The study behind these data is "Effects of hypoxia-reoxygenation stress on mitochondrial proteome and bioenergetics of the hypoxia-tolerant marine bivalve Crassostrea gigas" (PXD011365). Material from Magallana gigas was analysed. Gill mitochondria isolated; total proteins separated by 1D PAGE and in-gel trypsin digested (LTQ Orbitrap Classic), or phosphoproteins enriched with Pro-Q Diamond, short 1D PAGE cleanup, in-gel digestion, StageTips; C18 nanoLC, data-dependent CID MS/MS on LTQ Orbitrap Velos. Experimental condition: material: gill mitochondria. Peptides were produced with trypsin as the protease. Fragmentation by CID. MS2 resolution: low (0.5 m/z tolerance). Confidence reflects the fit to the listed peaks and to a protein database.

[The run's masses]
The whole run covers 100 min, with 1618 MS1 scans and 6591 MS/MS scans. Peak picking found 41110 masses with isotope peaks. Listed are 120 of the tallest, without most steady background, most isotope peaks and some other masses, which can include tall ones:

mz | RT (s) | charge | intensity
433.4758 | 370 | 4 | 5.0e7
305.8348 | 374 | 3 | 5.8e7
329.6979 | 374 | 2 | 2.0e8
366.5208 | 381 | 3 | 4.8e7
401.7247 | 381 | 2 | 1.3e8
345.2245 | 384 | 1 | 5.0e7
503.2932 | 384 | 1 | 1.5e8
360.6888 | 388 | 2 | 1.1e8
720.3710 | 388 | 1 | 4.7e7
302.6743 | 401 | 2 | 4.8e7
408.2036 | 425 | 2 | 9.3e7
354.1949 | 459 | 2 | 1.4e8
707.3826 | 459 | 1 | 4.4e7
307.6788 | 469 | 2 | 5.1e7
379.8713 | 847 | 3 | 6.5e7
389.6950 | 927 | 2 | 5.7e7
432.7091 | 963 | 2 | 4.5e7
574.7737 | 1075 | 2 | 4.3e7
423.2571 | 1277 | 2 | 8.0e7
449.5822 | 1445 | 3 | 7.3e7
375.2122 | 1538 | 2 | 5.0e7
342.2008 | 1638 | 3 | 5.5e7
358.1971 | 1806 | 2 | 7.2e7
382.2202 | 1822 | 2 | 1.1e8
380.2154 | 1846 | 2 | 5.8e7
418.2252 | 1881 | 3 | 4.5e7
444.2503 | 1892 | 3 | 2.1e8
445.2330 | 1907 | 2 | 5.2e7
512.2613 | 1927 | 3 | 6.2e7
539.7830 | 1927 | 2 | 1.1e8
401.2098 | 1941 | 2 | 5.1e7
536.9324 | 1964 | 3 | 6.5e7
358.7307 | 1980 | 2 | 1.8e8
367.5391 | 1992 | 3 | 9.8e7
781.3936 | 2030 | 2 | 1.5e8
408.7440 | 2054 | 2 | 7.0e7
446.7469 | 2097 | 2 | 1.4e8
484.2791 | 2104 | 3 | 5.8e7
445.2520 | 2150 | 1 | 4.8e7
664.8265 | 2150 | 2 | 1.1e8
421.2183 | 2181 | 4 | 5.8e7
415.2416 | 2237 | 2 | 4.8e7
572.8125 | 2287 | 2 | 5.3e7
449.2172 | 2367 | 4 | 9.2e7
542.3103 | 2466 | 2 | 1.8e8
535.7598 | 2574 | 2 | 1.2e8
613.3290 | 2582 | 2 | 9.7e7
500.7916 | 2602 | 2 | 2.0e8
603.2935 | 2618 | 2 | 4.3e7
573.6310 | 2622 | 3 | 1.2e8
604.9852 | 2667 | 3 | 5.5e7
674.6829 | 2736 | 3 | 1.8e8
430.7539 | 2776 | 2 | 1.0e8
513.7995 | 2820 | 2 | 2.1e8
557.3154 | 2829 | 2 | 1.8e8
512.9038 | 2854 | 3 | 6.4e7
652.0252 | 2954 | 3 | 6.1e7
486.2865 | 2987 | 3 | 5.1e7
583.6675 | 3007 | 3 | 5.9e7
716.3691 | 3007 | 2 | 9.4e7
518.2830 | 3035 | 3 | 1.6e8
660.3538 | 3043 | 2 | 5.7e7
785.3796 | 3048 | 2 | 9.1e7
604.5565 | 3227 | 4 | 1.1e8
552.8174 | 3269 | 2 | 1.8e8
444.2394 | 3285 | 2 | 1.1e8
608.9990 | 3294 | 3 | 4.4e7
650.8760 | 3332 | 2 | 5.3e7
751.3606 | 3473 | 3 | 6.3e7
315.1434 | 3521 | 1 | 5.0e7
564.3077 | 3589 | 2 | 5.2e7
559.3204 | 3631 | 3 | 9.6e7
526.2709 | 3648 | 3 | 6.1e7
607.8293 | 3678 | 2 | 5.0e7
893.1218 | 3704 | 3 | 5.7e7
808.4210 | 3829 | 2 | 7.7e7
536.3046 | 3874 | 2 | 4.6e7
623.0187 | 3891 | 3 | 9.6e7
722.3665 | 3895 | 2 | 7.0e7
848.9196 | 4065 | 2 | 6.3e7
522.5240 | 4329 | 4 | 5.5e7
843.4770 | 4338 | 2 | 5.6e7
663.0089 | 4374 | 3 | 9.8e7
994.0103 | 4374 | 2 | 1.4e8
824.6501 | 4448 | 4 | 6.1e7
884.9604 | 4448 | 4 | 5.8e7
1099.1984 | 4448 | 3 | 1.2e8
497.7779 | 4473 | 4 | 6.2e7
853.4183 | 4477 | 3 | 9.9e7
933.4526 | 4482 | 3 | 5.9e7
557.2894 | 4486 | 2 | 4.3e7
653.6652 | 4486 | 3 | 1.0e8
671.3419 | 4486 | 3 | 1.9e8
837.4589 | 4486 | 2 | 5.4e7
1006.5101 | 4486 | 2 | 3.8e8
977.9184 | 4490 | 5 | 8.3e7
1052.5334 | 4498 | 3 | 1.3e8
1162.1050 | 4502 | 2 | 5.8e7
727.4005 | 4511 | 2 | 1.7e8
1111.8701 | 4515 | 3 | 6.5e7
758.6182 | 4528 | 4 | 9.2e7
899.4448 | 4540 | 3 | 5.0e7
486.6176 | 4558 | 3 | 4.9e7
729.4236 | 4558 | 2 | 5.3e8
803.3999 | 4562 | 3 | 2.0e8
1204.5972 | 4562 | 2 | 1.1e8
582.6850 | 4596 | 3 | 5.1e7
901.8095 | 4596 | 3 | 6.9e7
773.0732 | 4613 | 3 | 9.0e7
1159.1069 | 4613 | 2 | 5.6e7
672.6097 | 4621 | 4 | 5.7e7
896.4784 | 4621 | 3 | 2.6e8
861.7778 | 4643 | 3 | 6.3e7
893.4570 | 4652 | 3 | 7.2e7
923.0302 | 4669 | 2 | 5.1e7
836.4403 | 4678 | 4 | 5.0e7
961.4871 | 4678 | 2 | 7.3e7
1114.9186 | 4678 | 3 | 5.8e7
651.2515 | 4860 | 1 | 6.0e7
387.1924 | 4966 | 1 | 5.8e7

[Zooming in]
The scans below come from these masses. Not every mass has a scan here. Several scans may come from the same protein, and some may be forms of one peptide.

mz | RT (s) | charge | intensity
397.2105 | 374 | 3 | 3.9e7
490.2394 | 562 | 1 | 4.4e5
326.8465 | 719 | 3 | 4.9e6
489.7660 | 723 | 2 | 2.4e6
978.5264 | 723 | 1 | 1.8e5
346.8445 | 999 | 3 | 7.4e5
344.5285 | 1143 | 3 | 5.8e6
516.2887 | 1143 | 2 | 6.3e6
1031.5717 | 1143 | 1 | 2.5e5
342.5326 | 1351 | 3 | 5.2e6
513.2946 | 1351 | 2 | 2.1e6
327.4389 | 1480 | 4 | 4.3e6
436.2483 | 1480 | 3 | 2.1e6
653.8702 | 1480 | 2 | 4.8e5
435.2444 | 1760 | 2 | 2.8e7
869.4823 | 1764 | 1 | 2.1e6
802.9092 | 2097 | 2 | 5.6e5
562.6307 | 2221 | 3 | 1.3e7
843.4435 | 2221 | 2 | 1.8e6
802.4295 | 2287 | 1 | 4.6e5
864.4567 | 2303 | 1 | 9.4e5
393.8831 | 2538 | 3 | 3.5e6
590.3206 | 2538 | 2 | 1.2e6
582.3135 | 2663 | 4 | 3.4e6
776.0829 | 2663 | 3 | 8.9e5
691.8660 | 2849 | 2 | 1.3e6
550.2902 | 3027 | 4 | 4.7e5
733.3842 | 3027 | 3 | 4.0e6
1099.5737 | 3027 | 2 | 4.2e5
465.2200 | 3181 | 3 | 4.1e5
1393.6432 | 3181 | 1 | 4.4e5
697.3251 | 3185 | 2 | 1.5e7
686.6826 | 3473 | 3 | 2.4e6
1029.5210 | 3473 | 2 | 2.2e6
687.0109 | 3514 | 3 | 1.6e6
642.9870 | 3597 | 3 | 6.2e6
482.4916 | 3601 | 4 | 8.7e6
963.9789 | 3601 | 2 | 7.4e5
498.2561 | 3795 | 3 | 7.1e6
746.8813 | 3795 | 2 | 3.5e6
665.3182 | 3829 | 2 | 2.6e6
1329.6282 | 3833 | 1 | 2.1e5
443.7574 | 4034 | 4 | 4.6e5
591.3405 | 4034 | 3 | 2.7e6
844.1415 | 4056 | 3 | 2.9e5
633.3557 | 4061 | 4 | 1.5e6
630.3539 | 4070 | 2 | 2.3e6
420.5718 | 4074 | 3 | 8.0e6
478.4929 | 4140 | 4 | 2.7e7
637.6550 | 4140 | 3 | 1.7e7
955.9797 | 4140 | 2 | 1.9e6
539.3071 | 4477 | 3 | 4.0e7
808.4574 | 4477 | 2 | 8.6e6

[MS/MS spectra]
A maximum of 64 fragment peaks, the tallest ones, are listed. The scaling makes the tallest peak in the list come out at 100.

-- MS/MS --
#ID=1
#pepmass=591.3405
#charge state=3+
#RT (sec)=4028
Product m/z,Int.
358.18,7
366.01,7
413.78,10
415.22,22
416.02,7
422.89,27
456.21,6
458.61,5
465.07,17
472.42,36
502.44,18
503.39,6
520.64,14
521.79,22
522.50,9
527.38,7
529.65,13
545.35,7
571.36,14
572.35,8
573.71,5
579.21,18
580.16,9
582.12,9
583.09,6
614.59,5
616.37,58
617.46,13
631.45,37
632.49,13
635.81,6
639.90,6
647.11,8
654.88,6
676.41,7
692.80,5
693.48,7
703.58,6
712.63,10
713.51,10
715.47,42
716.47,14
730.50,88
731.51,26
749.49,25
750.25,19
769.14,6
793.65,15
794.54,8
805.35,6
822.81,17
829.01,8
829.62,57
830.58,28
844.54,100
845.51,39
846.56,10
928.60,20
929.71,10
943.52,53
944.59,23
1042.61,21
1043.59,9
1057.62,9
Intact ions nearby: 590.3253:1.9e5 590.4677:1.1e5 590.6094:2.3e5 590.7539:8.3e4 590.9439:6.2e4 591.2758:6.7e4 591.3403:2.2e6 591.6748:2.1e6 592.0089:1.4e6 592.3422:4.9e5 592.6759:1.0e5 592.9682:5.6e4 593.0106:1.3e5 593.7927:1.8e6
Labelled peaks: 358.18 = b7 2+; 413.78 = b8-H2O 2+; 422.89 = b8 2+; 465.07 = y8 2+; 472.42 = b9 2+; 502.44 = y4; 503.39 = y4 isotope; 521.79 = b10 2+; 527.38 = b5-H2O; 529.65 = y9 2+; 545.35 = b5; 571.36 = b11 2+; 579.21 = y10 2+; 614.59 = y11 2+; 616.37 = b6; 617.46 = b6 isotope; 631.45 = y5; 632.49 = y5 isotope; 635.81 = b12 2+; 715.47 = b7; 716.47 = b7 isotope; 730.50 = y6; 731.51 = y6 isotope; 749.49 = b14 2+; 829.62 = y7; 830.58 = y7 isotope; 844.54 = b8; 845.51 = b8 isotope; 928.60 = y8; 929.71 = y8 isotope; 943.52 = b9; 944.59 = b9 isotope; 1042.61 = b10; 1043.59 = b10 isotope; 1057.62 = y9
Candidate: RGVMTAVEVVVENLKK
Conf.: 99%
From: Heat shock protein 60 (A0A8W8MC43, Magallana gigas)

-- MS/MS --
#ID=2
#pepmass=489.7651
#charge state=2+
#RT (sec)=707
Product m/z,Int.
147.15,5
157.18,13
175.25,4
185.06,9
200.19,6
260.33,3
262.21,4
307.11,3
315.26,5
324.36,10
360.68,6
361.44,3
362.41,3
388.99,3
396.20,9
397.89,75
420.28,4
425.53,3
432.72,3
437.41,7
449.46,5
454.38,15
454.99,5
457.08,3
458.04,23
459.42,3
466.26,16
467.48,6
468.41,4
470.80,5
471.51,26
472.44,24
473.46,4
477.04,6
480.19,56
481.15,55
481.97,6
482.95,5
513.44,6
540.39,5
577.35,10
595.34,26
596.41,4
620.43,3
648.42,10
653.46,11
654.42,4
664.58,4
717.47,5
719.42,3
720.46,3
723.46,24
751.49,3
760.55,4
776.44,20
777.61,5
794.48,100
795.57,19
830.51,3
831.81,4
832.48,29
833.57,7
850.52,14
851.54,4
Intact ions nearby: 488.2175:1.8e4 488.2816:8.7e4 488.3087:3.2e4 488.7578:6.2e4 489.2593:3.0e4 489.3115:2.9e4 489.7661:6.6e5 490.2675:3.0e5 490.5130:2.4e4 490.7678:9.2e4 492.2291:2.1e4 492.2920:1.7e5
Labelled peaks: 147.15 = y1; 157.18 = a2; 185.06 = b2; 262.21 = y2; 397.89 = y7 2+; 454.38 = y8 2+; 466.26 = y4; 513.44 = b5; 577.35 = y5-H2O; 595.34 = y5; 596.41 = y5 isotope; 717.47 = b7; 723.46 = y6; 776.44 = y7-H2O; 777.61 = y7-H2O isotope; 794.48 = y7; 795.57 = y7 isotope; 832.48 = b8; 833.57 = b8 isotope
Candidate: AIAKEGFDK
Conf.: 99%
From: Heat shock protein 60 (A0A8W8MC43, Magallana gigas)

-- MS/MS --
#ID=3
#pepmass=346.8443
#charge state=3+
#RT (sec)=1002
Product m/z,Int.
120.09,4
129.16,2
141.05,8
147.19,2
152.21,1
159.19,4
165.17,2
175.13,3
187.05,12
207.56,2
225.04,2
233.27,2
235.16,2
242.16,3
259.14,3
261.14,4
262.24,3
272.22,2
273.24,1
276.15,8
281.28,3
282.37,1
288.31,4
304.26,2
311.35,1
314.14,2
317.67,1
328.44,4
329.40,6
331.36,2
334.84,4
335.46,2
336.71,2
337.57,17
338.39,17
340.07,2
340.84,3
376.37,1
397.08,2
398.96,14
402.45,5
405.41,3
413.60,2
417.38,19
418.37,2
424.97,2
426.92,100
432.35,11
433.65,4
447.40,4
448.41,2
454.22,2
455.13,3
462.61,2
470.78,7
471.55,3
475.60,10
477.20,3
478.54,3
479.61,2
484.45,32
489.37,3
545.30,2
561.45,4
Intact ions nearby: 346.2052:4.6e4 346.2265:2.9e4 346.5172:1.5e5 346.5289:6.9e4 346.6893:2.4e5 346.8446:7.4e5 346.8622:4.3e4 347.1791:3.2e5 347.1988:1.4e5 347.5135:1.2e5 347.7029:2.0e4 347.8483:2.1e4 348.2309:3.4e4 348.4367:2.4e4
Labelled peaks: 175.13 = y1; 187.05 = b2; 426.92 = y7 2+; 475.60 = y8-H2O 2+ or y8-NH3 2+; 484.45 = y8 2+; 561.45 = y5
Candidate: ADYKLGESR
Conf.: 95%
From: Uncharacterized protein (A0A8W8MR14, Magallana gigas)

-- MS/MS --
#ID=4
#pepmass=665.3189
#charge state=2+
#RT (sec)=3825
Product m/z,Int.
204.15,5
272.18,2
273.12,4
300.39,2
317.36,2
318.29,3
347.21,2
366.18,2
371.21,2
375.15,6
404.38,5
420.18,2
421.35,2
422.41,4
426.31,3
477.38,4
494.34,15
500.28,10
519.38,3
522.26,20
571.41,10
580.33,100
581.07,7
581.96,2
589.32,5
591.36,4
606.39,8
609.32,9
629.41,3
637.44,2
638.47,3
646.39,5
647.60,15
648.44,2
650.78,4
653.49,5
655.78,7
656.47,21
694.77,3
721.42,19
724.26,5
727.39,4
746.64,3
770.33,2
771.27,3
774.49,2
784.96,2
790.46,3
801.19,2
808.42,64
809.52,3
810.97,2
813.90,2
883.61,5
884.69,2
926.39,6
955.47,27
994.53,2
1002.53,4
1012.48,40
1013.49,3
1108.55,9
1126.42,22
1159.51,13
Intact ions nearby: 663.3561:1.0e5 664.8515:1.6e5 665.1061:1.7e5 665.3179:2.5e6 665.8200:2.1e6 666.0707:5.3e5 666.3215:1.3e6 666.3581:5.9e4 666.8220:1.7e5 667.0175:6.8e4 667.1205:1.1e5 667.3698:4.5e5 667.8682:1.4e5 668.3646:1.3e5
Labelled peaks: 204.15 = y2; 317.36 = y3; 318.29 = b3; 347.21 = a4; 375.15 = b4; 404.38 = y4; 494.34 = a5; 519.38 = y5; 522.26 = b5; 571.41 = y11-H2O 2+; 580.33 = y11 2+; 589.32 = y6-NH3; 591.36 = b6-H2O; 606.39 = y6; 609.32 = b6; 656.47 = precursor-H2O 2+; 721.42 = y7; 724.26 = b7; 790.46 = y8-H2O; 808.42 = y8; 809.52 = y8 isotope; 926.39 = b9; 955.47 = y9; 994.53 = y10-H2O; 1012.48 = y10; 1013.49 = b10; 1108.55 = b11-H2O; 1126.42 = b11; 1159.51 = y11
Candidate: GIFGFSDSDSIGK
Conf.: 99%
From: Tryptophan--tRNA ligase, cytoplasmic (A0A8W8L106, Magallana gigas)

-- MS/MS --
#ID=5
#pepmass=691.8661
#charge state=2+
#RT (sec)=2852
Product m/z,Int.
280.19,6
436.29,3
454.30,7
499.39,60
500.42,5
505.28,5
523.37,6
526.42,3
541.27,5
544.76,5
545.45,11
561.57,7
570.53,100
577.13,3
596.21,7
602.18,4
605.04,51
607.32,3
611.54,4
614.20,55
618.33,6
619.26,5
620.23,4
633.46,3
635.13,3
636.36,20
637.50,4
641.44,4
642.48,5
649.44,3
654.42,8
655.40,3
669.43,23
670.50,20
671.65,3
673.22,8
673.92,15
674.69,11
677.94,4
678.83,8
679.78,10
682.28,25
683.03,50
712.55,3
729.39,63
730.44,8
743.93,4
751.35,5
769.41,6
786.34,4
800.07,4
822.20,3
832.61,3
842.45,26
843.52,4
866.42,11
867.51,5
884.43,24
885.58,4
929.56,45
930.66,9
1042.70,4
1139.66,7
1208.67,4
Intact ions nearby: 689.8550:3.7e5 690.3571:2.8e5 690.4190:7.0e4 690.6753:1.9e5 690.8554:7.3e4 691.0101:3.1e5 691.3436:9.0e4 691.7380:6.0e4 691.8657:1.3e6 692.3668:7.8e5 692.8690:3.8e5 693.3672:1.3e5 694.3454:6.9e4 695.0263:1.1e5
Labelled peaks: 436.29 = b5-H2O; 454.30 = b5; 499.39 = y4; 500.42 = y4 isotope; 523.37 = b6-H2O; 541.27 = b6; 570.53 = y10 2+; 605.04 = y11-H2O 2+; 614.20 = y11 2+ or y5; 636.36 = b7-H2O; 637.50 = b7-H2O isotope; 642.48 = y12 2+; 654.42 = b7; 655.40 = b7 isotope; 683.03 = precursor-H2O 2+; 729.39 = y6; 730.44 = y6 isotope; 751.35 = b8-H2O; 769.41 = b8; 842.45 = y7; 843.52 = y7 isotope; 866.42 = b9-H2O; 867.51 = b9-H2O isotope; 884.43 = b9; 885.58 = b9 isotope; 929.56 = y8; 930.66 = y8 isotope; 1042.70 = y9; 1139.66 = y10
Candidate: VGSPLSIDDPVQR
Conf.: 99%
From: Mitochondria-eating protein (CGI_10014711, K1QSE6, Magallana gigas)

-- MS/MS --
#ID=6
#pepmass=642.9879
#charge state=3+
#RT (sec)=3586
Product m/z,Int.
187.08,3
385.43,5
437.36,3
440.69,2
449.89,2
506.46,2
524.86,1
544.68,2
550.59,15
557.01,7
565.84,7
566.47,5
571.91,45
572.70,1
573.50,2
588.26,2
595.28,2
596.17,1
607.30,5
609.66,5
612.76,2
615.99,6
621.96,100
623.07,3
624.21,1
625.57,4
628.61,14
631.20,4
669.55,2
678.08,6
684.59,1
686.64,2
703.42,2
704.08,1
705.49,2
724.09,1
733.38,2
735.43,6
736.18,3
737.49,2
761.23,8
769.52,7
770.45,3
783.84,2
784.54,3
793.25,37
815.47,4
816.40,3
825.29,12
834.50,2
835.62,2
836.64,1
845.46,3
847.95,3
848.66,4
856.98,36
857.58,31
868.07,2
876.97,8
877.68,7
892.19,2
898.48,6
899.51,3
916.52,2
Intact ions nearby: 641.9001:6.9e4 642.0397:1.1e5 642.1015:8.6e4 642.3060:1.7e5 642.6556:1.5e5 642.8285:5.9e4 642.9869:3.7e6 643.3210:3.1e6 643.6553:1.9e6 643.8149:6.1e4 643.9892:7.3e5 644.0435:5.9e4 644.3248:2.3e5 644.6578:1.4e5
Labelled peaks: 187.08 = a2; 437.36 = y3; 557.01 = y9 2+; 571.91 = y14 3+; 678.08 = y11 2+; 735.43 = y12 2+; 769.52 = y6; 770.45 = y6 isotope; 793.25 = y13 2+; 815.47 = b7; 856.98 = y14 2+; 876.97 = b15 2+; 916.52 = b8
Candidate: TLKDDLETIEGM(+15.99)KFDR
Conf.: 99%
From: Heat shock protein 60 (A0A8W8MC43, Magallana gigas)

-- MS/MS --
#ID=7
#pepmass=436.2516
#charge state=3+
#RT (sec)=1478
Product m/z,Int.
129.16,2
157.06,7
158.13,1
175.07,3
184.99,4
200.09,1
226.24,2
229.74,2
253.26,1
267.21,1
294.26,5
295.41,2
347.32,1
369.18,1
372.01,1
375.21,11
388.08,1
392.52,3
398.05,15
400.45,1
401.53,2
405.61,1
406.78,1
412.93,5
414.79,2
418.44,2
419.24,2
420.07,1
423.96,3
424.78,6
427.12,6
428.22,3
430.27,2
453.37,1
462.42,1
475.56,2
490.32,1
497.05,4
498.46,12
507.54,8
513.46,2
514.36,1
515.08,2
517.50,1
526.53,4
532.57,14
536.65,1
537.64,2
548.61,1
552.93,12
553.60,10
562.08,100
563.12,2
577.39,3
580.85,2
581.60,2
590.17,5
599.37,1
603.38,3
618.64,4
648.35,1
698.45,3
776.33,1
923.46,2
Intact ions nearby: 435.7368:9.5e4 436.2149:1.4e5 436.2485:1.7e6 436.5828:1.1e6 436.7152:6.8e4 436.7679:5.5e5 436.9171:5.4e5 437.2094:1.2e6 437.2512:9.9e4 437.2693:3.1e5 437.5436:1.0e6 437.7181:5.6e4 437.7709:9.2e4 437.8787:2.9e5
Against scan 2, this peptide measures about 328.22 Da heavier. The peaks in common include that scan's b2 and b5. Shifted by that mass, divided by the ion's charge: scan 2's y2 to 590.17 (y5 here), y7 2+ to 562.08 (y10 2+ here), y8 2+ to 618.64 (y11 2+ here).
Labelled peaks: 157.06 = a2; 184.99 = b2; 375.21 = y10 3+; 398.05 = y7 2+; 513.46 = b5; 526.53 = y9 2+; 552.93 = y10-H2O 2+; 562.08 = y10 2+; 590.17 = y5; 618.64 = y11 2+
Candidate: AIAKEGFDKISK
Conf.: 99%
From: Heat shock protein 60 (A0A8W8MC43, Magallana gigas)

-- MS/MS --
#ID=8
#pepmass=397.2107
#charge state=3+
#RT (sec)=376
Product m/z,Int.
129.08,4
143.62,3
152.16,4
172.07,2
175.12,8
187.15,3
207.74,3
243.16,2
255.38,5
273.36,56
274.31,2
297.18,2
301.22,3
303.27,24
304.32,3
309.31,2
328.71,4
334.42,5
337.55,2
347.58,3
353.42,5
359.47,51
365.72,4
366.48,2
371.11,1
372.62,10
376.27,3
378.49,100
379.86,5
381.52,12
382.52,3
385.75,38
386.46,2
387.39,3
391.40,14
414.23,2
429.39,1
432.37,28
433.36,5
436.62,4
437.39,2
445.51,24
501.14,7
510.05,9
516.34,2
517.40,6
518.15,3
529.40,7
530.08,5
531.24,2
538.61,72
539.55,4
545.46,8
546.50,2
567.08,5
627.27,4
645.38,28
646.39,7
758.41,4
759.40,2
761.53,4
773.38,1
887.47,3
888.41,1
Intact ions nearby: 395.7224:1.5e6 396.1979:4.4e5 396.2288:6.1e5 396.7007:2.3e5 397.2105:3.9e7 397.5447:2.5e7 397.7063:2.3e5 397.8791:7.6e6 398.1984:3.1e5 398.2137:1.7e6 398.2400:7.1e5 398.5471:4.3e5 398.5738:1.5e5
Labelled peaks: 152.16 = y2 2+; 175.12 = y1; 273.36 = y4 2+; 301.22 = b4; 303.27 = y2; 359.47 = y9 3+; 378.49 = y10 3+; 379.86 = b8 2+; 381.52 = y6 2+; 391.40 = precursor-H2O 3+; 429.39 = b5; 432.37 = y3; 433.36 = y3 isotope; 445.51 = y7 2+; 510.05 = y8 2+; 516.34 = b6; 538.61 = y9 2+; 545.46 = y4; 546.50 = y4 isotope; 567.08 = y10 2+; 645.38 = b7; 646.39 = b7 isotope; 758.41 = b8; 759.40 = b8 isotope; 761.53 = y6; 887.47 = b9; 888.41 = b9 isotope
Candidate: GGGEKSELEKR
Conf.: 99%
From: Heat shock protein 60 (A0A8W8MC43, Magallana gigas)

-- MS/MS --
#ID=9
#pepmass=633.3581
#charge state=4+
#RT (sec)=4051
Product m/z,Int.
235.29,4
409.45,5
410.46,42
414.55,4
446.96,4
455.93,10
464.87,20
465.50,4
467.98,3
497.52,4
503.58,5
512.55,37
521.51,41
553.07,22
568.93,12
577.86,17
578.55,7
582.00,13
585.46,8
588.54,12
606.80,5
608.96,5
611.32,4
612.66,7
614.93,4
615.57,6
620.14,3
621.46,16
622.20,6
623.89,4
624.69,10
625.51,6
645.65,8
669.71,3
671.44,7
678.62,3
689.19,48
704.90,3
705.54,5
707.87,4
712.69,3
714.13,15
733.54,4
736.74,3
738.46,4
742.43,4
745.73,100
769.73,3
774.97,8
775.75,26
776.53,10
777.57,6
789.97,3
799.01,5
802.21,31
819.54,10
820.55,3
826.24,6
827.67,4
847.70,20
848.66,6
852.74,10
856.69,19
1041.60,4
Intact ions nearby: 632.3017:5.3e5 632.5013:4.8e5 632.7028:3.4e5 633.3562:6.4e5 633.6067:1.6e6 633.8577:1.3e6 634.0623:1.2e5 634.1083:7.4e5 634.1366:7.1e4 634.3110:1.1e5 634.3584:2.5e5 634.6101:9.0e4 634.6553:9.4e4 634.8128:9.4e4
Labelled peaks: 410.46 = y7 2+; 464.87 = b8 2+; 521.51 = b9 2+; 553.07 = y10 2+; 568.93 = y16 3+ or b10-H2O 2+; 577.86 = b10 2+; 585.46 = y5; 588.54 = y11 2+; 621.46 = b11 2+; 645.65 = y12 2+; 678.62 = b12 2+; 689.19 = y13 2+; 714.13 = b13 2+; 742.43 = b14 2+; 745.73 = y14 2+; 799.01 = b15 2+; 802.21 = y15 2+; 819.54 = y7; 820.55 = y7 isotope; 827.67 = b7; 847.70 = b16-H2O 2+; 852.74 = y16 2+; 856.69 = b16 2+; 1041.60 = b9
Candidate: SLRLPM(+15.99)LTIISNAGLDPHPIVEK
Conf.: 99%
From: Heat shock protein 60 (A0A8W8MC43, Magallana gigas)

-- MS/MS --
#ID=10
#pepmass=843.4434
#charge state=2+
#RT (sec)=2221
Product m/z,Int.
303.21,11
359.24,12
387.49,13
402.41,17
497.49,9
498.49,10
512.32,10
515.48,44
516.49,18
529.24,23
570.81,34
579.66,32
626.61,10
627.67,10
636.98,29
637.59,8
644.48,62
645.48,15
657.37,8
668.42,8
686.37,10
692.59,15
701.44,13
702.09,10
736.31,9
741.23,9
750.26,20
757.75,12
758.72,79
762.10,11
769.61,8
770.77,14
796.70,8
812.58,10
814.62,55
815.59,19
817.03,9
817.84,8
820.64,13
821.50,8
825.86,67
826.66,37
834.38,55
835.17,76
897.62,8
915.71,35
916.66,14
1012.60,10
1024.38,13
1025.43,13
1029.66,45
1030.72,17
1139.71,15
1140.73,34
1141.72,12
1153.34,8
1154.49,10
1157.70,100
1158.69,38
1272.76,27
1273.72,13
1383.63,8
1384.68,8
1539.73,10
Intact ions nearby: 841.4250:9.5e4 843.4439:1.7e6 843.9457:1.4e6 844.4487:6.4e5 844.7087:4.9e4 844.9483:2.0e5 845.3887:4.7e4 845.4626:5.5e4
Labelled peaks: 303.21 = y2; 402.41 = y3; 497.49 = y4-H2O; 498.49 = y4-NH3; 512.32 = b5-NH3; 515.48 = y4; 516.49 = y4 isotope; 529.24 = b5; 579.66 = y10 2+; 636.98 = y11 2+; 644.48 = y5; 645.48 = y5 isotope; 657.37 = b6; 701.44 = y12 2+; 758.72 = y13 2+; 814.62 = y7; 815.59 = y7 isotope; 834.38 = precursor-H2O 2+; 897.62 = y8-H2O; 915.71 = y8; 916.66 = y8 isotope; 1012.60 = y9-NH3; 1029.66 = y9; 1030.72 = y9 isotope; 1139.71 = y10-H2O; 1140.73 = y10-NH3; 1141.72 = y10-NH3 isotope; 1154.49 = b11-NH3; 1157.70 = y10; 1158.69 = y10 isotope; 1272.76 = y11; 1273.72 = y11 isotope; 1383.63 = b13; 1384.68 = b13 isotope; 1539.73 = b14
Candidate: GLNEDQNTGIEIVRK
Conf.: 99%
From: Heat shock protein 60 (A0A8W8MC43, Magallana gigas)

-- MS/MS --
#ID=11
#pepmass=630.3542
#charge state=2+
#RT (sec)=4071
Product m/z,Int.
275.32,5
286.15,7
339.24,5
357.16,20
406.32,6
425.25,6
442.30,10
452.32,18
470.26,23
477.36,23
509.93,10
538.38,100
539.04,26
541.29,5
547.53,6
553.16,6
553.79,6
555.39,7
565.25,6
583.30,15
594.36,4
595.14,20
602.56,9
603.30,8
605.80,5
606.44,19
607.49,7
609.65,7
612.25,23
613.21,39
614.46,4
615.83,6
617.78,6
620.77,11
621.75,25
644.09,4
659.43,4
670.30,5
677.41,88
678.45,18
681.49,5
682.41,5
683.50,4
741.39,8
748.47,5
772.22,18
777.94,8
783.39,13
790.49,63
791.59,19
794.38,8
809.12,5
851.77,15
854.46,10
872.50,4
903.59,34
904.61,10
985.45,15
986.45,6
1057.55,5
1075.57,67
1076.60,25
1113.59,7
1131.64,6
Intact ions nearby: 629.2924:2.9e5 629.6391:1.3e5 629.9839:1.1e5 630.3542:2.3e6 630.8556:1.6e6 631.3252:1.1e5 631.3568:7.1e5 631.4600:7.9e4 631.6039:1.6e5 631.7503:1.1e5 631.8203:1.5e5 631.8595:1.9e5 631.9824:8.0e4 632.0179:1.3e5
Labelled peaks: 275.32 = y2; 357.16 = b4; 406.32 = y3; 442.30 = a5; 452.32 = b5-H2O or y8 2+; 470.26 = b5; 477.36 = y4; 509.93 = y9 2+; 538.38 = y10 2+; 555.39 = a6; 565.25 = b6-H2O; 583.30 = b6; 595.14 = y11 2+; 606.44 = y5; 607.49 = y5 isotope; 659.43 = y6-H2O; 677.41 = y6; 678.45 = y6 isotope; 783.39 = b8; 790.49 = y7; 791.59 = y7 isotope; 854.46 = b9; 903.59 = y8; 904.61 = y8 isotope; 985.45 = b10; 986.45 = b10 isotope; 1057.55 = y10-H2O; 1075.57 = y10; 1076.60 = y10 isotope; 1113.59 = b11
Candidate: AIGDLIAEAMKK
Conf.: 99%
From: Heat shock protein 60 (A0A8W8MC43, Magallana gigas)

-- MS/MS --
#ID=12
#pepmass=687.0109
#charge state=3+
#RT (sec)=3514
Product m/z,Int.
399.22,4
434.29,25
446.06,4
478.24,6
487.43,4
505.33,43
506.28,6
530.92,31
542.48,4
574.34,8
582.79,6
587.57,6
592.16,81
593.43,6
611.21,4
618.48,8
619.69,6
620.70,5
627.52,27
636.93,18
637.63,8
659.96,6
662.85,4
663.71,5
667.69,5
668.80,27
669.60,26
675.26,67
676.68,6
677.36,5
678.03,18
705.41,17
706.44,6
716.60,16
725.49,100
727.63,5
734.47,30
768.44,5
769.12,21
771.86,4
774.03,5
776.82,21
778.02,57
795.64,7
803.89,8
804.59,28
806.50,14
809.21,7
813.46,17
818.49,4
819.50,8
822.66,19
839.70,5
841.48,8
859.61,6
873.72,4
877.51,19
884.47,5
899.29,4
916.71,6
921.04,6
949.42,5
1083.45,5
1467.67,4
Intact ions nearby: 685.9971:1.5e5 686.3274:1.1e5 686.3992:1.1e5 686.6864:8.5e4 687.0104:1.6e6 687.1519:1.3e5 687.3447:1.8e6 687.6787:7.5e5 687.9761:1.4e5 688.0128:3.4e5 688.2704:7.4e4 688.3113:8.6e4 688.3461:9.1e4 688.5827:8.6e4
Labelled peaks: 399.22 = b4-NH3; 434.29 = y4; 505.33 = y5; 506.28 = y5 isotope; 542.48 = b10 2+; 574.34 = y6-H2O; 592.16 = b11 2+; 618.48 = b12-H2O 2+; 627.52 = b12 2+; 678.03 = b13 2+; 705.41 = y7; 706.44 = y7 isotope; 725.49 = b14-H2O 2+; 734.47 = b14 2+; 769.12 = b15-H2O 2+; 774.03 = y15 2+; 778.02 = b15 2+; 804.59 = b16-H2O 2+; 806.50 = y8; 813.46 = b16 2+ or y16-H2O 2+; 822.66 = y16 2+; 877.51 = y9; 884.47 = b8; 916.71 = y18 2+
Candidate: QVSTPEEIAQVATISAN(+0.98)GDK
Conf.: 95%
From: Heat shock protein 60 (A0A8W8MC43, Magallana gigas)

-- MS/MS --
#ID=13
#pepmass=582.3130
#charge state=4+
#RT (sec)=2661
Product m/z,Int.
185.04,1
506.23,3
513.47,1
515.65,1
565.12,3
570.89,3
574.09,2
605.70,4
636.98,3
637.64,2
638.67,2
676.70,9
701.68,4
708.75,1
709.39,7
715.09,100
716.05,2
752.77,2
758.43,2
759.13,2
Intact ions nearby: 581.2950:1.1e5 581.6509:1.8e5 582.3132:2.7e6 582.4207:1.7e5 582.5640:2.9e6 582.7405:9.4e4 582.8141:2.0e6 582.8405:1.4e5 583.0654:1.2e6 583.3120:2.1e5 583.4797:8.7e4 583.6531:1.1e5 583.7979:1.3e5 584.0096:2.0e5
Relative to scan 10, the neutral mass is about 640.35 Da heavier. The peaks in common include that scan's y11 2+, y12 2+ and y13 2+.
Labelled peaks: 506.23 = y13 3+; 605.70 = y16 3+; 636.98 = y11 2+; 638.67 = y17 3+; 676.70 = y18 3+; 701.68 = y12 2+; 715.09 = y19 3+; 752.77 = y20 3+; 758.43 = y13 2+
Candidate: ALDNVKGLNEDQNTGIEIVRK
Conf.: 90%
From: Heat shock protein 60 (A0A8W8MC43, Magallana gigas)

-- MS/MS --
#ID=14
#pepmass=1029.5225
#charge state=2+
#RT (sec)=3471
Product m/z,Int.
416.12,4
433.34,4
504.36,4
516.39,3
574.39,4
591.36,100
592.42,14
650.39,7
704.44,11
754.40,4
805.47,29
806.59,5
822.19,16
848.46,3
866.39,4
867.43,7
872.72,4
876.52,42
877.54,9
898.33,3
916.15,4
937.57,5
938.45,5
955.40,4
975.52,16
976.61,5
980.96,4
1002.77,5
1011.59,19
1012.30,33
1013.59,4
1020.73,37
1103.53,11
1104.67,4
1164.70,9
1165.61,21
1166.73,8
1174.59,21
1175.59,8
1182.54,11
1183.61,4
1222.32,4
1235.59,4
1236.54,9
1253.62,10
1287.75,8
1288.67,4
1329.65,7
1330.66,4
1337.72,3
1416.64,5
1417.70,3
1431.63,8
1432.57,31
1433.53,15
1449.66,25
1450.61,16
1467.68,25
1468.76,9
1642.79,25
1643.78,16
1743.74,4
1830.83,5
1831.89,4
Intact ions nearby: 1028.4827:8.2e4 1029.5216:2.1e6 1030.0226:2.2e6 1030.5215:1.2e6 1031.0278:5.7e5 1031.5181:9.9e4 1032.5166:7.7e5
Labelled peaks: 433.34 = y4; 504.36 = y5; 591.36 = y6; 592.42 = y6 isotope; 704.44 = y7; 754.40 = b7-NH3; 805.47 = y8; 806.59 = y8 isotope; 822.19 = y16 2+; 866.39 = b8-H2O; 867.43 = b8-NH3; 876.52 = y9; 877.54 = y9 isotope; 916.15 = y18 2+; 937.57 = b9-H2O; 955.40 = b9; 975.52 = y10; 976.61 = y10 isotope; 1020.73 = precursor-H2O 2+; 1103.53 = y11; 1104.67 = y11 isotope; 1164.70 = b11-H2O; 1165.61 = b11-NH3; 1166.73 = b11-NH3 isotope; 1174.59 = y12; 1175.59 = y12 isotope; 1182.54 = b11; 1183.61 = b11 isotope; 1235.59 = b12-H2O; 1236.54 = b12-NH3; 1253.62 = b12; 1287.75 = y13; 1288.67 = y13 isotope; 1337.72 = b13-NH3; 1416.64 = y14; 1417.70 = y14 isotope; 1449.66 = b14-H2O; 1450.61 = b14-H2O isotope; 1467.68 = b14; 1468.76 = b14 isotope; 1642.79 = y16; 1643.78 = y16 isotope; 1743.74 = y17; 1830.83 = y18; 1831.89 = y18 isotope
Candidate: QVSTPEEIAQVATISANGDK
Conf.: 99%
From: Heat shock protein 60 (A0A8W8MC43, Magallana gigas)

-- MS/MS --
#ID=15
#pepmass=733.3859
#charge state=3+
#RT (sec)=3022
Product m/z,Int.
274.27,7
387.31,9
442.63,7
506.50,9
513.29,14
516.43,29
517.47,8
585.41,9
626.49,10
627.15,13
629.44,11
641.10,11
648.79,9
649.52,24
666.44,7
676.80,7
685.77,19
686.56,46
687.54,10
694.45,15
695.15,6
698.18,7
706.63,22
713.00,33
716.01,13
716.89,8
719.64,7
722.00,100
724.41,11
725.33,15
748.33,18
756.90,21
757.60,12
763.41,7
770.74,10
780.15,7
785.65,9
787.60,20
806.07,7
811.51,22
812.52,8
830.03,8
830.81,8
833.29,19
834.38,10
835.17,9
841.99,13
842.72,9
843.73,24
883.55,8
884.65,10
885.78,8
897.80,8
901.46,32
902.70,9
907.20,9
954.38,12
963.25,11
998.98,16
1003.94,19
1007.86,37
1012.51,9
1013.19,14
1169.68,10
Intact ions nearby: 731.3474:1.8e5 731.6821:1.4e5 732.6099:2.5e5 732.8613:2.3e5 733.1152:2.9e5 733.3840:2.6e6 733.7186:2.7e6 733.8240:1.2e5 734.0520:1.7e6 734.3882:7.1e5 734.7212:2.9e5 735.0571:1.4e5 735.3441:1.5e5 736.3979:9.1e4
Labelled peaks: 274.27 = y2; 387.31 = y3; 513.29 = b5; 516.43 = y4; 517.47 = y4 isotope; 585.41 = b11 2+; 629.44 = y5; 649.52 = b12 2+; 686.56 = y6; 687.54 = y6 isotope; 694.45 = y12 2+; 706.63 = b13 2+; 756.90 = b14 2+; 785.65 = b15 2+; 787.60 = y7; 811.51 = b8; 812.52 = b8 isotope; 841.99 = b16 2+; 843.73 = y15 2+; 883.55 = y8-H2O; 901.46 = y8; 963.25 = b18 2+; 1007.86 = y18 2+; 1012.51 = b19 2+ or y9-NH3; 1169.68 = b11
Candidate: ALDNVKGLNEDQNTGIEIVR
Conf.: 99%
From: Heat shock protein 60 (A0A8W8MC43, Magallana gigas)

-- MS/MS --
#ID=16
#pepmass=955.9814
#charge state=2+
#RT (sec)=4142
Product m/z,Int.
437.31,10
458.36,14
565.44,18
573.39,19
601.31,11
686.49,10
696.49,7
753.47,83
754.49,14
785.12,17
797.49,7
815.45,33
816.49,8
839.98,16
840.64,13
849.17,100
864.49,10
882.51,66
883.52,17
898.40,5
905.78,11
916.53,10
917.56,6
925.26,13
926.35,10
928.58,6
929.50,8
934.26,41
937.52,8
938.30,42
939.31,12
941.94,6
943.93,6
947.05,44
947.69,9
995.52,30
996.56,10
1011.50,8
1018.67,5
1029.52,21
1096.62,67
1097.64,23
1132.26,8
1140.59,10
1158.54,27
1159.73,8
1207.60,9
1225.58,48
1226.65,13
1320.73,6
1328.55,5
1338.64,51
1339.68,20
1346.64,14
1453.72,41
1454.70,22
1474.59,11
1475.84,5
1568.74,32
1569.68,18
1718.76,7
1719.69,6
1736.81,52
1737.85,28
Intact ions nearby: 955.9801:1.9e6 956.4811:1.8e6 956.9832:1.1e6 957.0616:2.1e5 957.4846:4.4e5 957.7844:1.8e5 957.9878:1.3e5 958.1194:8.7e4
Relative to scan 6, this peptide measures about 15.99 Da lighter. Recurring here: that scan's b7, b8 and y3. Shifted by that mass, divided by the ion's charge: that scan's y6 to 753.47, y13 2+ to 785.12, y14 2+ to 849.17.
Labelled peaks: 437.31 = y3; 458.36 = b4; 565.44 = y4; 573.39 = b5; 686.49 = b6; 696.49 = y5; 753.47 = y6; 754.49 = y6 isotope; 785.12 = y13 2+; 797.49 = b7-H2O; 815.45 = b7; 816.49 = b7 isotope; 839.98 = y14-H2O 2+; 849.17 = y14 2+; 864.49 = y7-H2O; 882.51 = y7; 883.52 = y7 isotope; 898.40 = b8-H2O; 905.78 = y15 2+; 916.53 = b8; 917.56 = b8 isotope; 947.05 = precursor-H2O 2+; 995.52 = y8; 996.56 = y8 isotope; 1011.50 = b9-H2O; 1029.52 = b9; 1096.62 = y9; 1097.64 = y9 isotope; 1140.59 = b10-H2O; 1158.54 = b10; 1159.73 = b10 isotope; 1207.60 = y10-H2O; 1225.58 = y10; 1226.65 = y10 isotope; 1320.73 = y11-H2O; 1328.55 = b12-H2O; 1338.64 = y11; 1339.68 = y11 isotope; 1346.64 = b12; 1453.72 = y12; 1454.70 = y12 isotope; 1474.59 = b13; 1568.74 = y13; 1569.68 = y13 isotope; 1718.76 = b15-H2O; 1736.81 = b15; 1737.85 = b15 isotope
Candidate: TLKDDLETIEGMKFDR
Conf.: 99%
From: Heat shock protein 60 (A0A8W8MC43, Magallana gigas)

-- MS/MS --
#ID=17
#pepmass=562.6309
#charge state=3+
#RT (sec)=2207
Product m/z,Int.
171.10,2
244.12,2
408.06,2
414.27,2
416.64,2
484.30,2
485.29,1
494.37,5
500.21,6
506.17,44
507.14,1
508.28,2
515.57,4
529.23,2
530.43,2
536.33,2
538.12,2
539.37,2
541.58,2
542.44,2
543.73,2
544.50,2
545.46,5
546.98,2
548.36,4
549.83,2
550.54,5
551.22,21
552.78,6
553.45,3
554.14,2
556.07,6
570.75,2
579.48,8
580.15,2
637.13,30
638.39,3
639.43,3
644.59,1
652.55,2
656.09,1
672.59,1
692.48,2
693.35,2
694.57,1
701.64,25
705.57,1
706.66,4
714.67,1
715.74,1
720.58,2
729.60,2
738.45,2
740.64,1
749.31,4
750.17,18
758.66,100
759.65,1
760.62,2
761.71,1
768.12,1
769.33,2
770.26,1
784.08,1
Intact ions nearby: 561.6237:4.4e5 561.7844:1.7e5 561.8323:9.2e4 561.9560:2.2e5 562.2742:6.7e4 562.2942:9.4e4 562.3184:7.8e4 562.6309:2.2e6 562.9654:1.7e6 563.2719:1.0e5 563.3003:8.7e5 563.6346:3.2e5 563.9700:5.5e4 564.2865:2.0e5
Same neutral mass as scan 10, at another charge and at about the same time. Shared peaks include scan 10's y10 2+, y11 2+, y12 2+ and y13 2+.
Labelled peaks: 506.17 = y13 3+; 579.48 = y10 2+; 637.13 = y11 2+; 701.64 = y12 2+; 758.66 = y13 2+
Candidate: GLNEDQNTGIEIVRK
Conf.: 99%
From: Heat shock protein 60 (A0A8W8MC43, Magallana gigas)

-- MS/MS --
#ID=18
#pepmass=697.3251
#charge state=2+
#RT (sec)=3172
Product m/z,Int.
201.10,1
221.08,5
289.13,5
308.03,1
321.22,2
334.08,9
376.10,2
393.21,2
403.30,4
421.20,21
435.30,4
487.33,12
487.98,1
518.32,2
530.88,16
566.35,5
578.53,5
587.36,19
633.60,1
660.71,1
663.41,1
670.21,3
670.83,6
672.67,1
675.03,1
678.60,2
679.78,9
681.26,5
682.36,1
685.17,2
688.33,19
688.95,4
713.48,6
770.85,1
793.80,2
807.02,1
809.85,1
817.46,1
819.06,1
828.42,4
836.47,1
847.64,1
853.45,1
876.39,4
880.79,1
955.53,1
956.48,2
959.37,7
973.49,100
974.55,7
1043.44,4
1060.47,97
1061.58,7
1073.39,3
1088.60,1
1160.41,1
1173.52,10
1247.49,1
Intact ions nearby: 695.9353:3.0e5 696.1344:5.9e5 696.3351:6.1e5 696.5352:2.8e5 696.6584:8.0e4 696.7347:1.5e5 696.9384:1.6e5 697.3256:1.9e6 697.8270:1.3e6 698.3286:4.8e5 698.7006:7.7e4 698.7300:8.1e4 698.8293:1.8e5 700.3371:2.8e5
Labelled peaks: 221.08 = b2; 321.22 = y3; 334.08 = b3; 393.21 = a4; 403.30 = b4-H2O; 421.20 = b4; 435.30 = y4; 487.33 = y8 2+; 518.32 = b5; 530.88 = y9 2+; 566.35 = y5; 587.36 = y10 2+; 681.26 = b6; 682.36 = b6 isotope; 688.33 = precursor-H2O 2+; 828.42 = b7; 876.39 = y7; 956.48 = y8-NH3; 959.37 = b8; 973.49 = y8; 974.55 = y8 isotope; 1043.44 = y9-NH3; 1060.47 = y9; 1061.58 = y9 isotope; 1073.39 = b9; 1173.52 = y10; 1247.49 = b11
Candidate: GYISPYFMNSSK
Conf.: 99%
From: Heat shock protein 60 (A0A8W8MC43, Magallana gigas)

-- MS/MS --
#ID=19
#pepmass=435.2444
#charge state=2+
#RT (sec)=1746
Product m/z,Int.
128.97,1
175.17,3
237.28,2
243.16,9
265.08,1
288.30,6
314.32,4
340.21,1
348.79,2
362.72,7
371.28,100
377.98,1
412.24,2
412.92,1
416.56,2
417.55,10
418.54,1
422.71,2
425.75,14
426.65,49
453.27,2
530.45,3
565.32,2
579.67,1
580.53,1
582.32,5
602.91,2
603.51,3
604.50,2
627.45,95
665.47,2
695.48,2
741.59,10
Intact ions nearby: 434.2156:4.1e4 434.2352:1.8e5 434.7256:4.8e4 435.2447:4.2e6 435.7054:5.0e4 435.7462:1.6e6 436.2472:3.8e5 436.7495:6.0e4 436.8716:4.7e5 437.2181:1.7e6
Labelled peaks: 175.17 = y1; 243.16 = b3; 288.30 = y2; 314.32 = y5 2+; 340.21 = b4; 371.28 = y6 2+; 417.55 = y3; 418.54 = y3 isotope; 426.65 = precursor-H2O 2+; 530.45 = y4; 582.32 = b6; 627.45 = y5; 695.48 = b7; 741.59 = y6
Candidate: GANPIEIR
Conf.: 99%
From: Heat shock protein 60 (A0A8W8MC43, Magallana gigas)

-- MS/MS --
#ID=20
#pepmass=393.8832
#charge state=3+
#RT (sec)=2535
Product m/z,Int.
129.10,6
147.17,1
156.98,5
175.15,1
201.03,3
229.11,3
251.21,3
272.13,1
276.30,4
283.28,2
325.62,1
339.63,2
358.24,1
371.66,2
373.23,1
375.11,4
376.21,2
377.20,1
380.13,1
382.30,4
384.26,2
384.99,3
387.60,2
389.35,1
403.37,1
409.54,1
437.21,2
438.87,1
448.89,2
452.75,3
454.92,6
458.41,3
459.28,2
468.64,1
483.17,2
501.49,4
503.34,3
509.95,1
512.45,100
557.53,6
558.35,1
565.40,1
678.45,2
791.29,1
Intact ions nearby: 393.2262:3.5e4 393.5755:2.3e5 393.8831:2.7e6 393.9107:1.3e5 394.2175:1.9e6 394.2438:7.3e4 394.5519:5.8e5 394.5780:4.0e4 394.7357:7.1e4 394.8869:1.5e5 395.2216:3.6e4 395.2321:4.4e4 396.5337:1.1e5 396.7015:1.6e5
Labelled peaks: 129.10 = a2; 276.30 = y2; 375.11 = y9 3+; 452.75 = b8 2+; 454.92 = y7 2+; 512.45 = y8 2+
Candidate: GVDYDKLITR
Conf.: 99%
From: Tryptophan--tRNA ligase, cytoplasmic (A0A8W8L106, Magallana gigas)

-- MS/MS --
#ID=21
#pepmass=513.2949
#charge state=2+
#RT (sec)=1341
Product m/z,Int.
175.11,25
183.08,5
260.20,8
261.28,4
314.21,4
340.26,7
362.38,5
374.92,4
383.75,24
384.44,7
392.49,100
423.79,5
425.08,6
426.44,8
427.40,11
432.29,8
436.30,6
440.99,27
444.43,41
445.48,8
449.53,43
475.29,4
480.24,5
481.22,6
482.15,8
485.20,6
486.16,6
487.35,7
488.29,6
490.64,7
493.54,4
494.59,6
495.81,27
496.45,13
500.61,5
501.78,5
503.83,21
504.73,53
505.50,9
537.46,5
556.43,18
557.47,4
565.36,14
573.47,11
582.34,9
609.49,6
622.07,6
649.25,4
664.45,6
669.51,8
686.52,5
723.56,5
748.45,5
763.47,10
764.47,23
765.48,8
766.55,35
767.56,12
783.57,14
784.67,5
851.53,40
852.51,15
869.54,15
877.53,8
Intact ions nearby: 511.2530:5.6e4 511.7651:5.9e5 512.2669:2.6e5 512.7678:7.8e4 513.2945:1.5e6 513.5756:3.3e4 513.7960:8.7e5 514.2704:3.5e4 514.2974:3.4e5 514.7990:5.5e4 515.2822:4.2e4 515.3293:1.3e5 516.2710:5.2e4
Against scan 19, the neutral mass is about 156.10 Da heavier. Recurring here: that scan's b4, b6 and y1. Moved by the same mass: that scan's b7 to 851.53 (b8 here), y2 to 444.43 (y3 here), y3 to 573.47 (y4 here), y4 to 686.52 (y5 here), y5 to 783.57 (y6 here).
Labelled peaks: 175.11 = y1; 314.21 = y2-NH3; 340.26 = b4; 392.49 = y6 2+; 426.44 = y3-H2O or b8 2+; 427.40 = y3-NH3; 436.30 = b5-NH3; 444.43 = y3; 445.48 = y3 isotope; 449.53 = y7 2+; 504.73 = precursor-H2O 2+; 556.43 = y4-NH3; 557.47 = y4-NH3 isotope; 565.36 = b6-NH3; 573.47 = y4; 582.34 = b6; 669.51 = y5-NH3; 686.52 = y5; 766.55 = y6-NH3; 767.56 = y6-NH3 isotope; 783.57 = y6; 784.67 = y6 isotope; 851.53 = b8; 852.51 = b8 isotope
Candidate: GANPIEIRR
Conf.: 99%
From: Heat shock protein 60 (A0A8W8MC43, Magallana gigas)

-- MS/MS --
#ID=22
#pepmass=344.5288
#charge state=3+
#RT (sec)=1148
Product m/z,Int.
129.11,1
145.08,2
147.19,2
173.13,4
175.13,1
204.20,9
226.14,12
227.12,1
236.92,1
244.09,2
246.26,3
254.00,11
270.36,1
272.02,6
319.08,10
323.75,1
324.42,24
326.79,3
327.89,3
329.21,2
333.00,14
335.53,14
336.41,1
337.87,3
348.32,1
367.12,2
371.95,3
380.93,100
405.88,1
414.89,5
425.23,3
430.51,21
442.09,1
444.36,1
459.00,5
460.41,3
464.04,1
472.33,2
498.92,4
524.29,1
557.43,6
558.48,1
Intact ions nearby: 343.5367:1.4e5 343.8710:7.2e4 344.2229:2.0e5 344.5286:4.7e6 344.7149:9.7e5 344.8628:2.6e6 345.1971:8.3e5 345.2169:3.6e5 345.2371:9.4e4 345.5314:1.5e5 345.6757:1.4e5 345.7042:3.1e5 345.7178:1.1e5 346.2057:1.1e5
Labelled peaks: 173.13 = b2; 204.20 = y2; 319.08 = y3; 324.42 = y6 2+; 380.93 = y7 2+; 414.89 = b8 2+; 430.51 = y8 2+; 459.00 = y9 2+
Candidate: DGVITVKDGK
Conf.: 99%
From: Heat shock protein 60 (A0A8W8MC43, Magallana gigas)

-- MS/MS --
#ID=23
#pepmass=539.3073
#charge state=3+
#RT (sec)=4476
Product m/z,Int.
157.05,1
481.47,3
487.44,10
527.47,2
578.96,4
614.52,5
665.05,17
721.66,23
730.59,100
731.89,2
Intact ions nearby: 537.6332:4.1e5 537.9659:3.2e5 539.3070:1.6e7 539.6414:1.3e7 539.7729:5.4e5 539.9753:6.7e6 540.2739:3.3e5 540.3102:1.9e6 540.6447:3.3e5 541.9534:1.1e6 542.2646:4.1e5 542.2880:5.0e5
Labelled peaks: 157.05 = b2; 481.47 = y13-H2O 3+; 487.44 = y13 3+; 578.96 = y10 2+; 614.52 = y11 2+; 665.05 = y12 2+; 721.66 = y13-H2O 2+; 730.59 = y6 or y13 2+
Candidate: GVMTAVEVVVENLKK
Conf.: 90%
From: Heat shock protein 60 (A0A8W8MC43, Magallana gigas)

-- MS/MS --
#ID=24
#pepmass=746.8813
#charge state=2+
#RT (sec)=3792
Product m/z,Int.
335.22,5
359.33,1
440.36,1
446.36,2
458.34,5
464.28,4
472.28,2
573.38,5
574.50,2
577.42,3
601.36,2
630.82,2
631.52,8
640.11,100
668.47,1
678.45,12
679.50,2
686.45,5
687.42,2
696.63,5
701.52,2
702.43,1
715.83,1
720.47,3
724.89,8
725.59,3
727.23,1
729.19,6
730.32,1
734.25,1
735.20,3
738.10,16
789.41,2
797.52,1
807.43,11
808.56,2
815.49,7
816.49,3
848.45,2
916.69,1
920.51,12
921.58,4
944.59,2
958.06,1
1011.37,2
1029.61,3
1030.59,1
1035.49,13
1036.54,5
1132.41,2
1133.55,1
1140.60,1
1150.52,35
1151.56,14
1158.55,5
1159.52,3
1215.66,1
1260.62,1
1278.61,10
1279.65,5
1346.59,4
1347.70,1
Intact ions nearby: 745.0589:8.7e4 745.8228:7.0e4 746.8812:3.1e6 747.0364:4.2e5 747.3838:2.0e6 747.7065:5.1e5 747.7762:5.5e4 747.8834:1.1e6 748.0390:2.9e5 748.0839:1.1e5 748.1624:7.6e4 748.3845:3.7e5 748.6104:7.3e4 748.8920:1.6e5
Against scan 16, this peptide measures about 418.20 Da lighter. The peaks in common include scan 16's b4, b5, b6, b7, b9, b10 and b12. Moved by the same mass: that scan's y6 to 335.22 (y3 here), y7 to 464.28 (y4 here), y8 to 577.42 (y5 here), y9 to 678.45 (y6 here), y10 to 807.43 (y7 here).
Labelled peaks: 335.22 = y3; 458.34 = b4; 464.28 = y4; 573.38 = b5; 574.50 = b5 isotope; 577.42 = y5; 630.82 = y11-H2O 2+; 640.11 = y11 2+; 678.45 = y6; 679.50 = y6 isotope; 686.45 = b6; 687.42 = b6 isotope; 696.63 = y12 2+; 738.10 = precursor-H2O 2+; 789.41 = y7-H2O; 807.43 = y7; 808.56 = y7 isotope; 815.49 = b7; 816.49 = b7 isotope; 920.51 = y8; 921.58 = y8 isotope; 1029.61 = b9; 1030.59 = b9 isotope; 1035.49 = y9; 1036.54 = y9 isotope; 1150.52 = y10; 1151.56 = y10 isotope; 1158.55 = b10; 1159.52 = b10 isotope; 1215.66 = b11; 1278.61 = y11; 1279.65 = y11 isotope; 1346.59 = b12; 1347.70 = b12 isotope
Candidate: TLKDDLETIEGMK
Conf.: 99%
From: Heat shock protein 60 (A0A8W8MC43, Magallana gigas)

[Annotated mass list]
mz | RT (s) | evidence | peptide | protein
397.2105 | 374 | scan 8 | GGGEKSELEKR | Heat shock protein 60 (A0A8W8MC43)
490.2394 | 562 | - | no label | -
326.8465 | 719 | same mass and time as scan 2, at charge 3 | AIAKEGFDK | Heat shock protein 60 (A0A8W8MC43)
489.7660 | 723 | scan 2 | AIAKEGFDK | Heat shock protein 60 (A0A8W8MC43)
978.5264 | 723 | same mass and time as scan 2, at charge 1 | AIAKEGFDK | Heat shock protein 60 (A0A8W8MC43)
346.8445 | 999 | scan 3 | ADYKLGESR | Uncharacterized protein (A0A8W8MR14)
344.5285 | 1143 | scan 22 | DGVITVKDGK | Heat shock protein 60 (A0A8W8MC43)
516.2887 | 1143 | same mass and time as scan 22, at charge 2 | DGVITVKDGK | Heat shock protein 60 (A0A8W8MC43)
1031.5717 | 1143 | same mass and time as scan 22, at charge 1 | DGVITVKDGK | Heat shock protein 60 (A0A8W8MC43)
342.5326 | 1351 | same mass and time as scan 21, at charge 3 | GANPIEIRR | Heat shock protein 60 (A0A8W8MC43)
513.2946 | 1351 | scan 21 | GANPIEIRR | Heat shock protein 60 (A0A8W8MC43)
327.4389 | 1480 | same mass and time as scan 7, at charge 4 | AIAKEGFDKISK | Heat shock protein 60 (A0A8W8MC43)
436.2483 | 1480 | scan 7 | AIAKEGFDKISK | Heat shock protein 60 (A0A8W8MC43)
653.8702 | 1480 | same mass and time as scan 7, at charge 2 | AIAKEGFDKISK | Heat shock protein 60 (A0A8W8MC43)
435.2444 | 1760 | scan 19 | GANPIEIR | Heat shock protein 60 (A0A8W8MC43)
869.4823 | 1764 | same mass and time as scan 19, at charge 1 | GANPIEIR | Heat shock protein 60 (A0A8W8MC43)
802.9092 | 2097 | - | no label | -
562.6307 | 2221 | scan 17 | GLNEDQNTGIEIVRK | Heat shock protein 60 (A0A8W8MC43)
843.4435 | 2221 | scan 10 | GLNEDQNTGIEIVRK | Heat shock protein 60 (A0A8W8MC43)
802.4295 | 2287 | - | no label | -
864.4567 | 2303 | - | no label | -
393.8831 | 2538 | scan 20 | GVDYDKLITR | Tryptophan--tRNA ligase, cytoplasmic (A0A8W8L106)
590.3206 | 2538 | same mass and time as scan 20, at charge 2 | GVDYDKLITR | Tryptophan--tRNA ligase, cytoplasmic (A0A8W8L106)
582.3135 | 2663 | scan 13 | ALDNVKGLNEDQNTGIEIVRK | Heat shock protein 60 (A0A8W8MC43)
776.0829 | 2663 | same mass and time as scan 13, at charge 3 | ALDNVKGLNEDQNTGIEIVRK | Heat shock protein 60 (A0A8W8MC43)
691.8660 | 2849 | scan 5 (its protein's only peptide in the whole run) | VGSPLSIDDPVQR | Mitochondria-eating protein (K1QSE6) (rests on one peptide)
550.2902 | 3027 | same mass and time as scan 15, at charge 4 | ALDNVKGLNEDQNTGIEIVR | Heat shock protein 60 (A0A8W8MC43)
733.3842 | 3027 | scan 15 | ALDNVKGLNEDQNTGIEIVR | Heat shock protein 60 (A0A8W8MC43)
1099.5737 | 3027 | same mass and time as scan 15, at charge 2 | ALDNVKGLNEDQNTGIEIVR | Heat shock protein 60 (A0A8W8MC43)
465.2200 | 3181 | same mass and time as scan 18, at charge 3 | GYISPYFMNSSK | Heat shock protein 60 (A0A8W8MC43)
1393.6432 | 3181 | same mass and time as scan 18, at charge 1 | GYISPYFMNSSK | Heat shock protein 60 (A0A8W8MC43)
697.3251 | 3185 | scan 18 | GYISPYFMNSSK | Heat shock protein 60 (A0A8W8MC43)
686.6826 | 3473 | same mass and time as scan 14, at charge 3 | QVSTPEEIAQVATISANGDK | Heat shock protein 60 (A0A8W8MC43)
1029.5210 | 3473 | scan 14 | QVSTPEEIAQVATISANGDK | Heat shock protein 60 (A0A8W8MC43)
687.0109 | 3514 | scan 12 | QVSTPEEIAQVATISAN(+0.98)GDK | Heat shock protein 60 (A0A8W8MC43)
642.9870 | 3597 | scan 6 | TLKDDLETIEGM(+15.99)KFDR | Heat shock protein 60 (A0A8W8MC43)
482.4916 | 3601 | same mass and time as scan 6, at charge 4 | TLKDDLETIEGM(+15.99)KFDR | Heat shock protein 60 (A0A8W8MC43)
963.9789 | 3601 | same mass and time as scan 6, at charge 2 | TLKDDLETIEGM(+15.99)KFDR | Heat shock protein 60 (A0A8W8MC43)
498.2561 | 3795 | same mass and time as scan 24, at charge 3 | TLKDDLETIEGMK | Heat shock protein 60 (A0A8W8MC43)
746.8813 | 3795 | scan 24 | TLKDDLETIEGMK | Heat shock protein 60 (A0A8W8MC43)
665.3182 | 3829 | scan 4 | GIFGFSDSDSIGK | Tryptophan--tRNA ligase, cytoplasmic (A0A8W8L106)
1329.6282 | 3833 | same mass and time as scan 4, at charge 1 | GIFGFSDSDSIGK | Tryptophan--tRNA ligase, cytoplasmic (A0A8W8L106)
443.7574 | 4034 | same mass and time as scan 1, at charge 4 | RGVMTAVEVVVENLKK | Heat shock protein 60 (A0A8W8MC43)
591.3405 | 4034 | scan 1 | RGVMTAVEVVVENLKK | Heat shock protein 60 (A0A8W8MC43)
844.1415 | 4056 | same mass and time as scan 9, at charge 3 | SLRLPM(+15.99)LTIISNAGLDPHPIVEK | Heat shock protein 60 (A0A8W8MC43)
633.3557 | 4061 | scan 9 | SLRLPM(+15.99)LTIISNAGLDPHPIVEK | Heat shock protein 60 (A0A8W8MC43)
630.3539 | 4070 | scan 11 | AIGDLIAEAMKK | Heat shock protein 60 (A0A8W8MC43)
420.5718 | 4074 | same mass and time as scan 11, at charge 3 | AIGDLIAEAMKK | Heat shock protein 60 (A0A8W8MC43)
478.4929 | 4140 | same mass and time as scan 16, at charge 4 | TLKDDLETIEGMKFDR | Heat shock protein 60 (A0A8W8MC43)
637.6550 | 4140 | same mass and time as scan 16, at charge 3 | TLKDDLETIEGMKFDR | Heat shock protein 60 (A0A8W8MC43)
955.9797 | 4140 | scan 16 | TLKDDLETIEGMKFDR | Heat shock protein 60 (A0A8W8MC43)
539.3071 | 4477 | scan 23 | GVMTAVEVVVENLKK | Heat shock protein 60 (A0A8W8MC43)
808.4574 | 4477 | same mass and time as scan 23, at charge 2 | GVMTAVEVVVENLKK | Heat shock protein 60 (A0A8W8MC43)

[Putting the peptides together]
- Scans 1, 2, 6, 7, 8, 9, 10, 11, 12, 13, 14, 15, 16, 17, 18, 19, 21, 22, 23 and 24: 17 peptides of Heat shock protein 60 (A0A8W8MC43, Magallana gigas). These scans cover residues 119-154, 158-189, 193-230, 357-367 and 447-490 of its 570 residues.
- Scans 4 and 20: 2 peptides of Tryptophan--tRNA ligase, cytoplasmic (A0A8W8L106, Magallana gigas). These scans cover residues 37-46 and 205-217 of its 468 residues.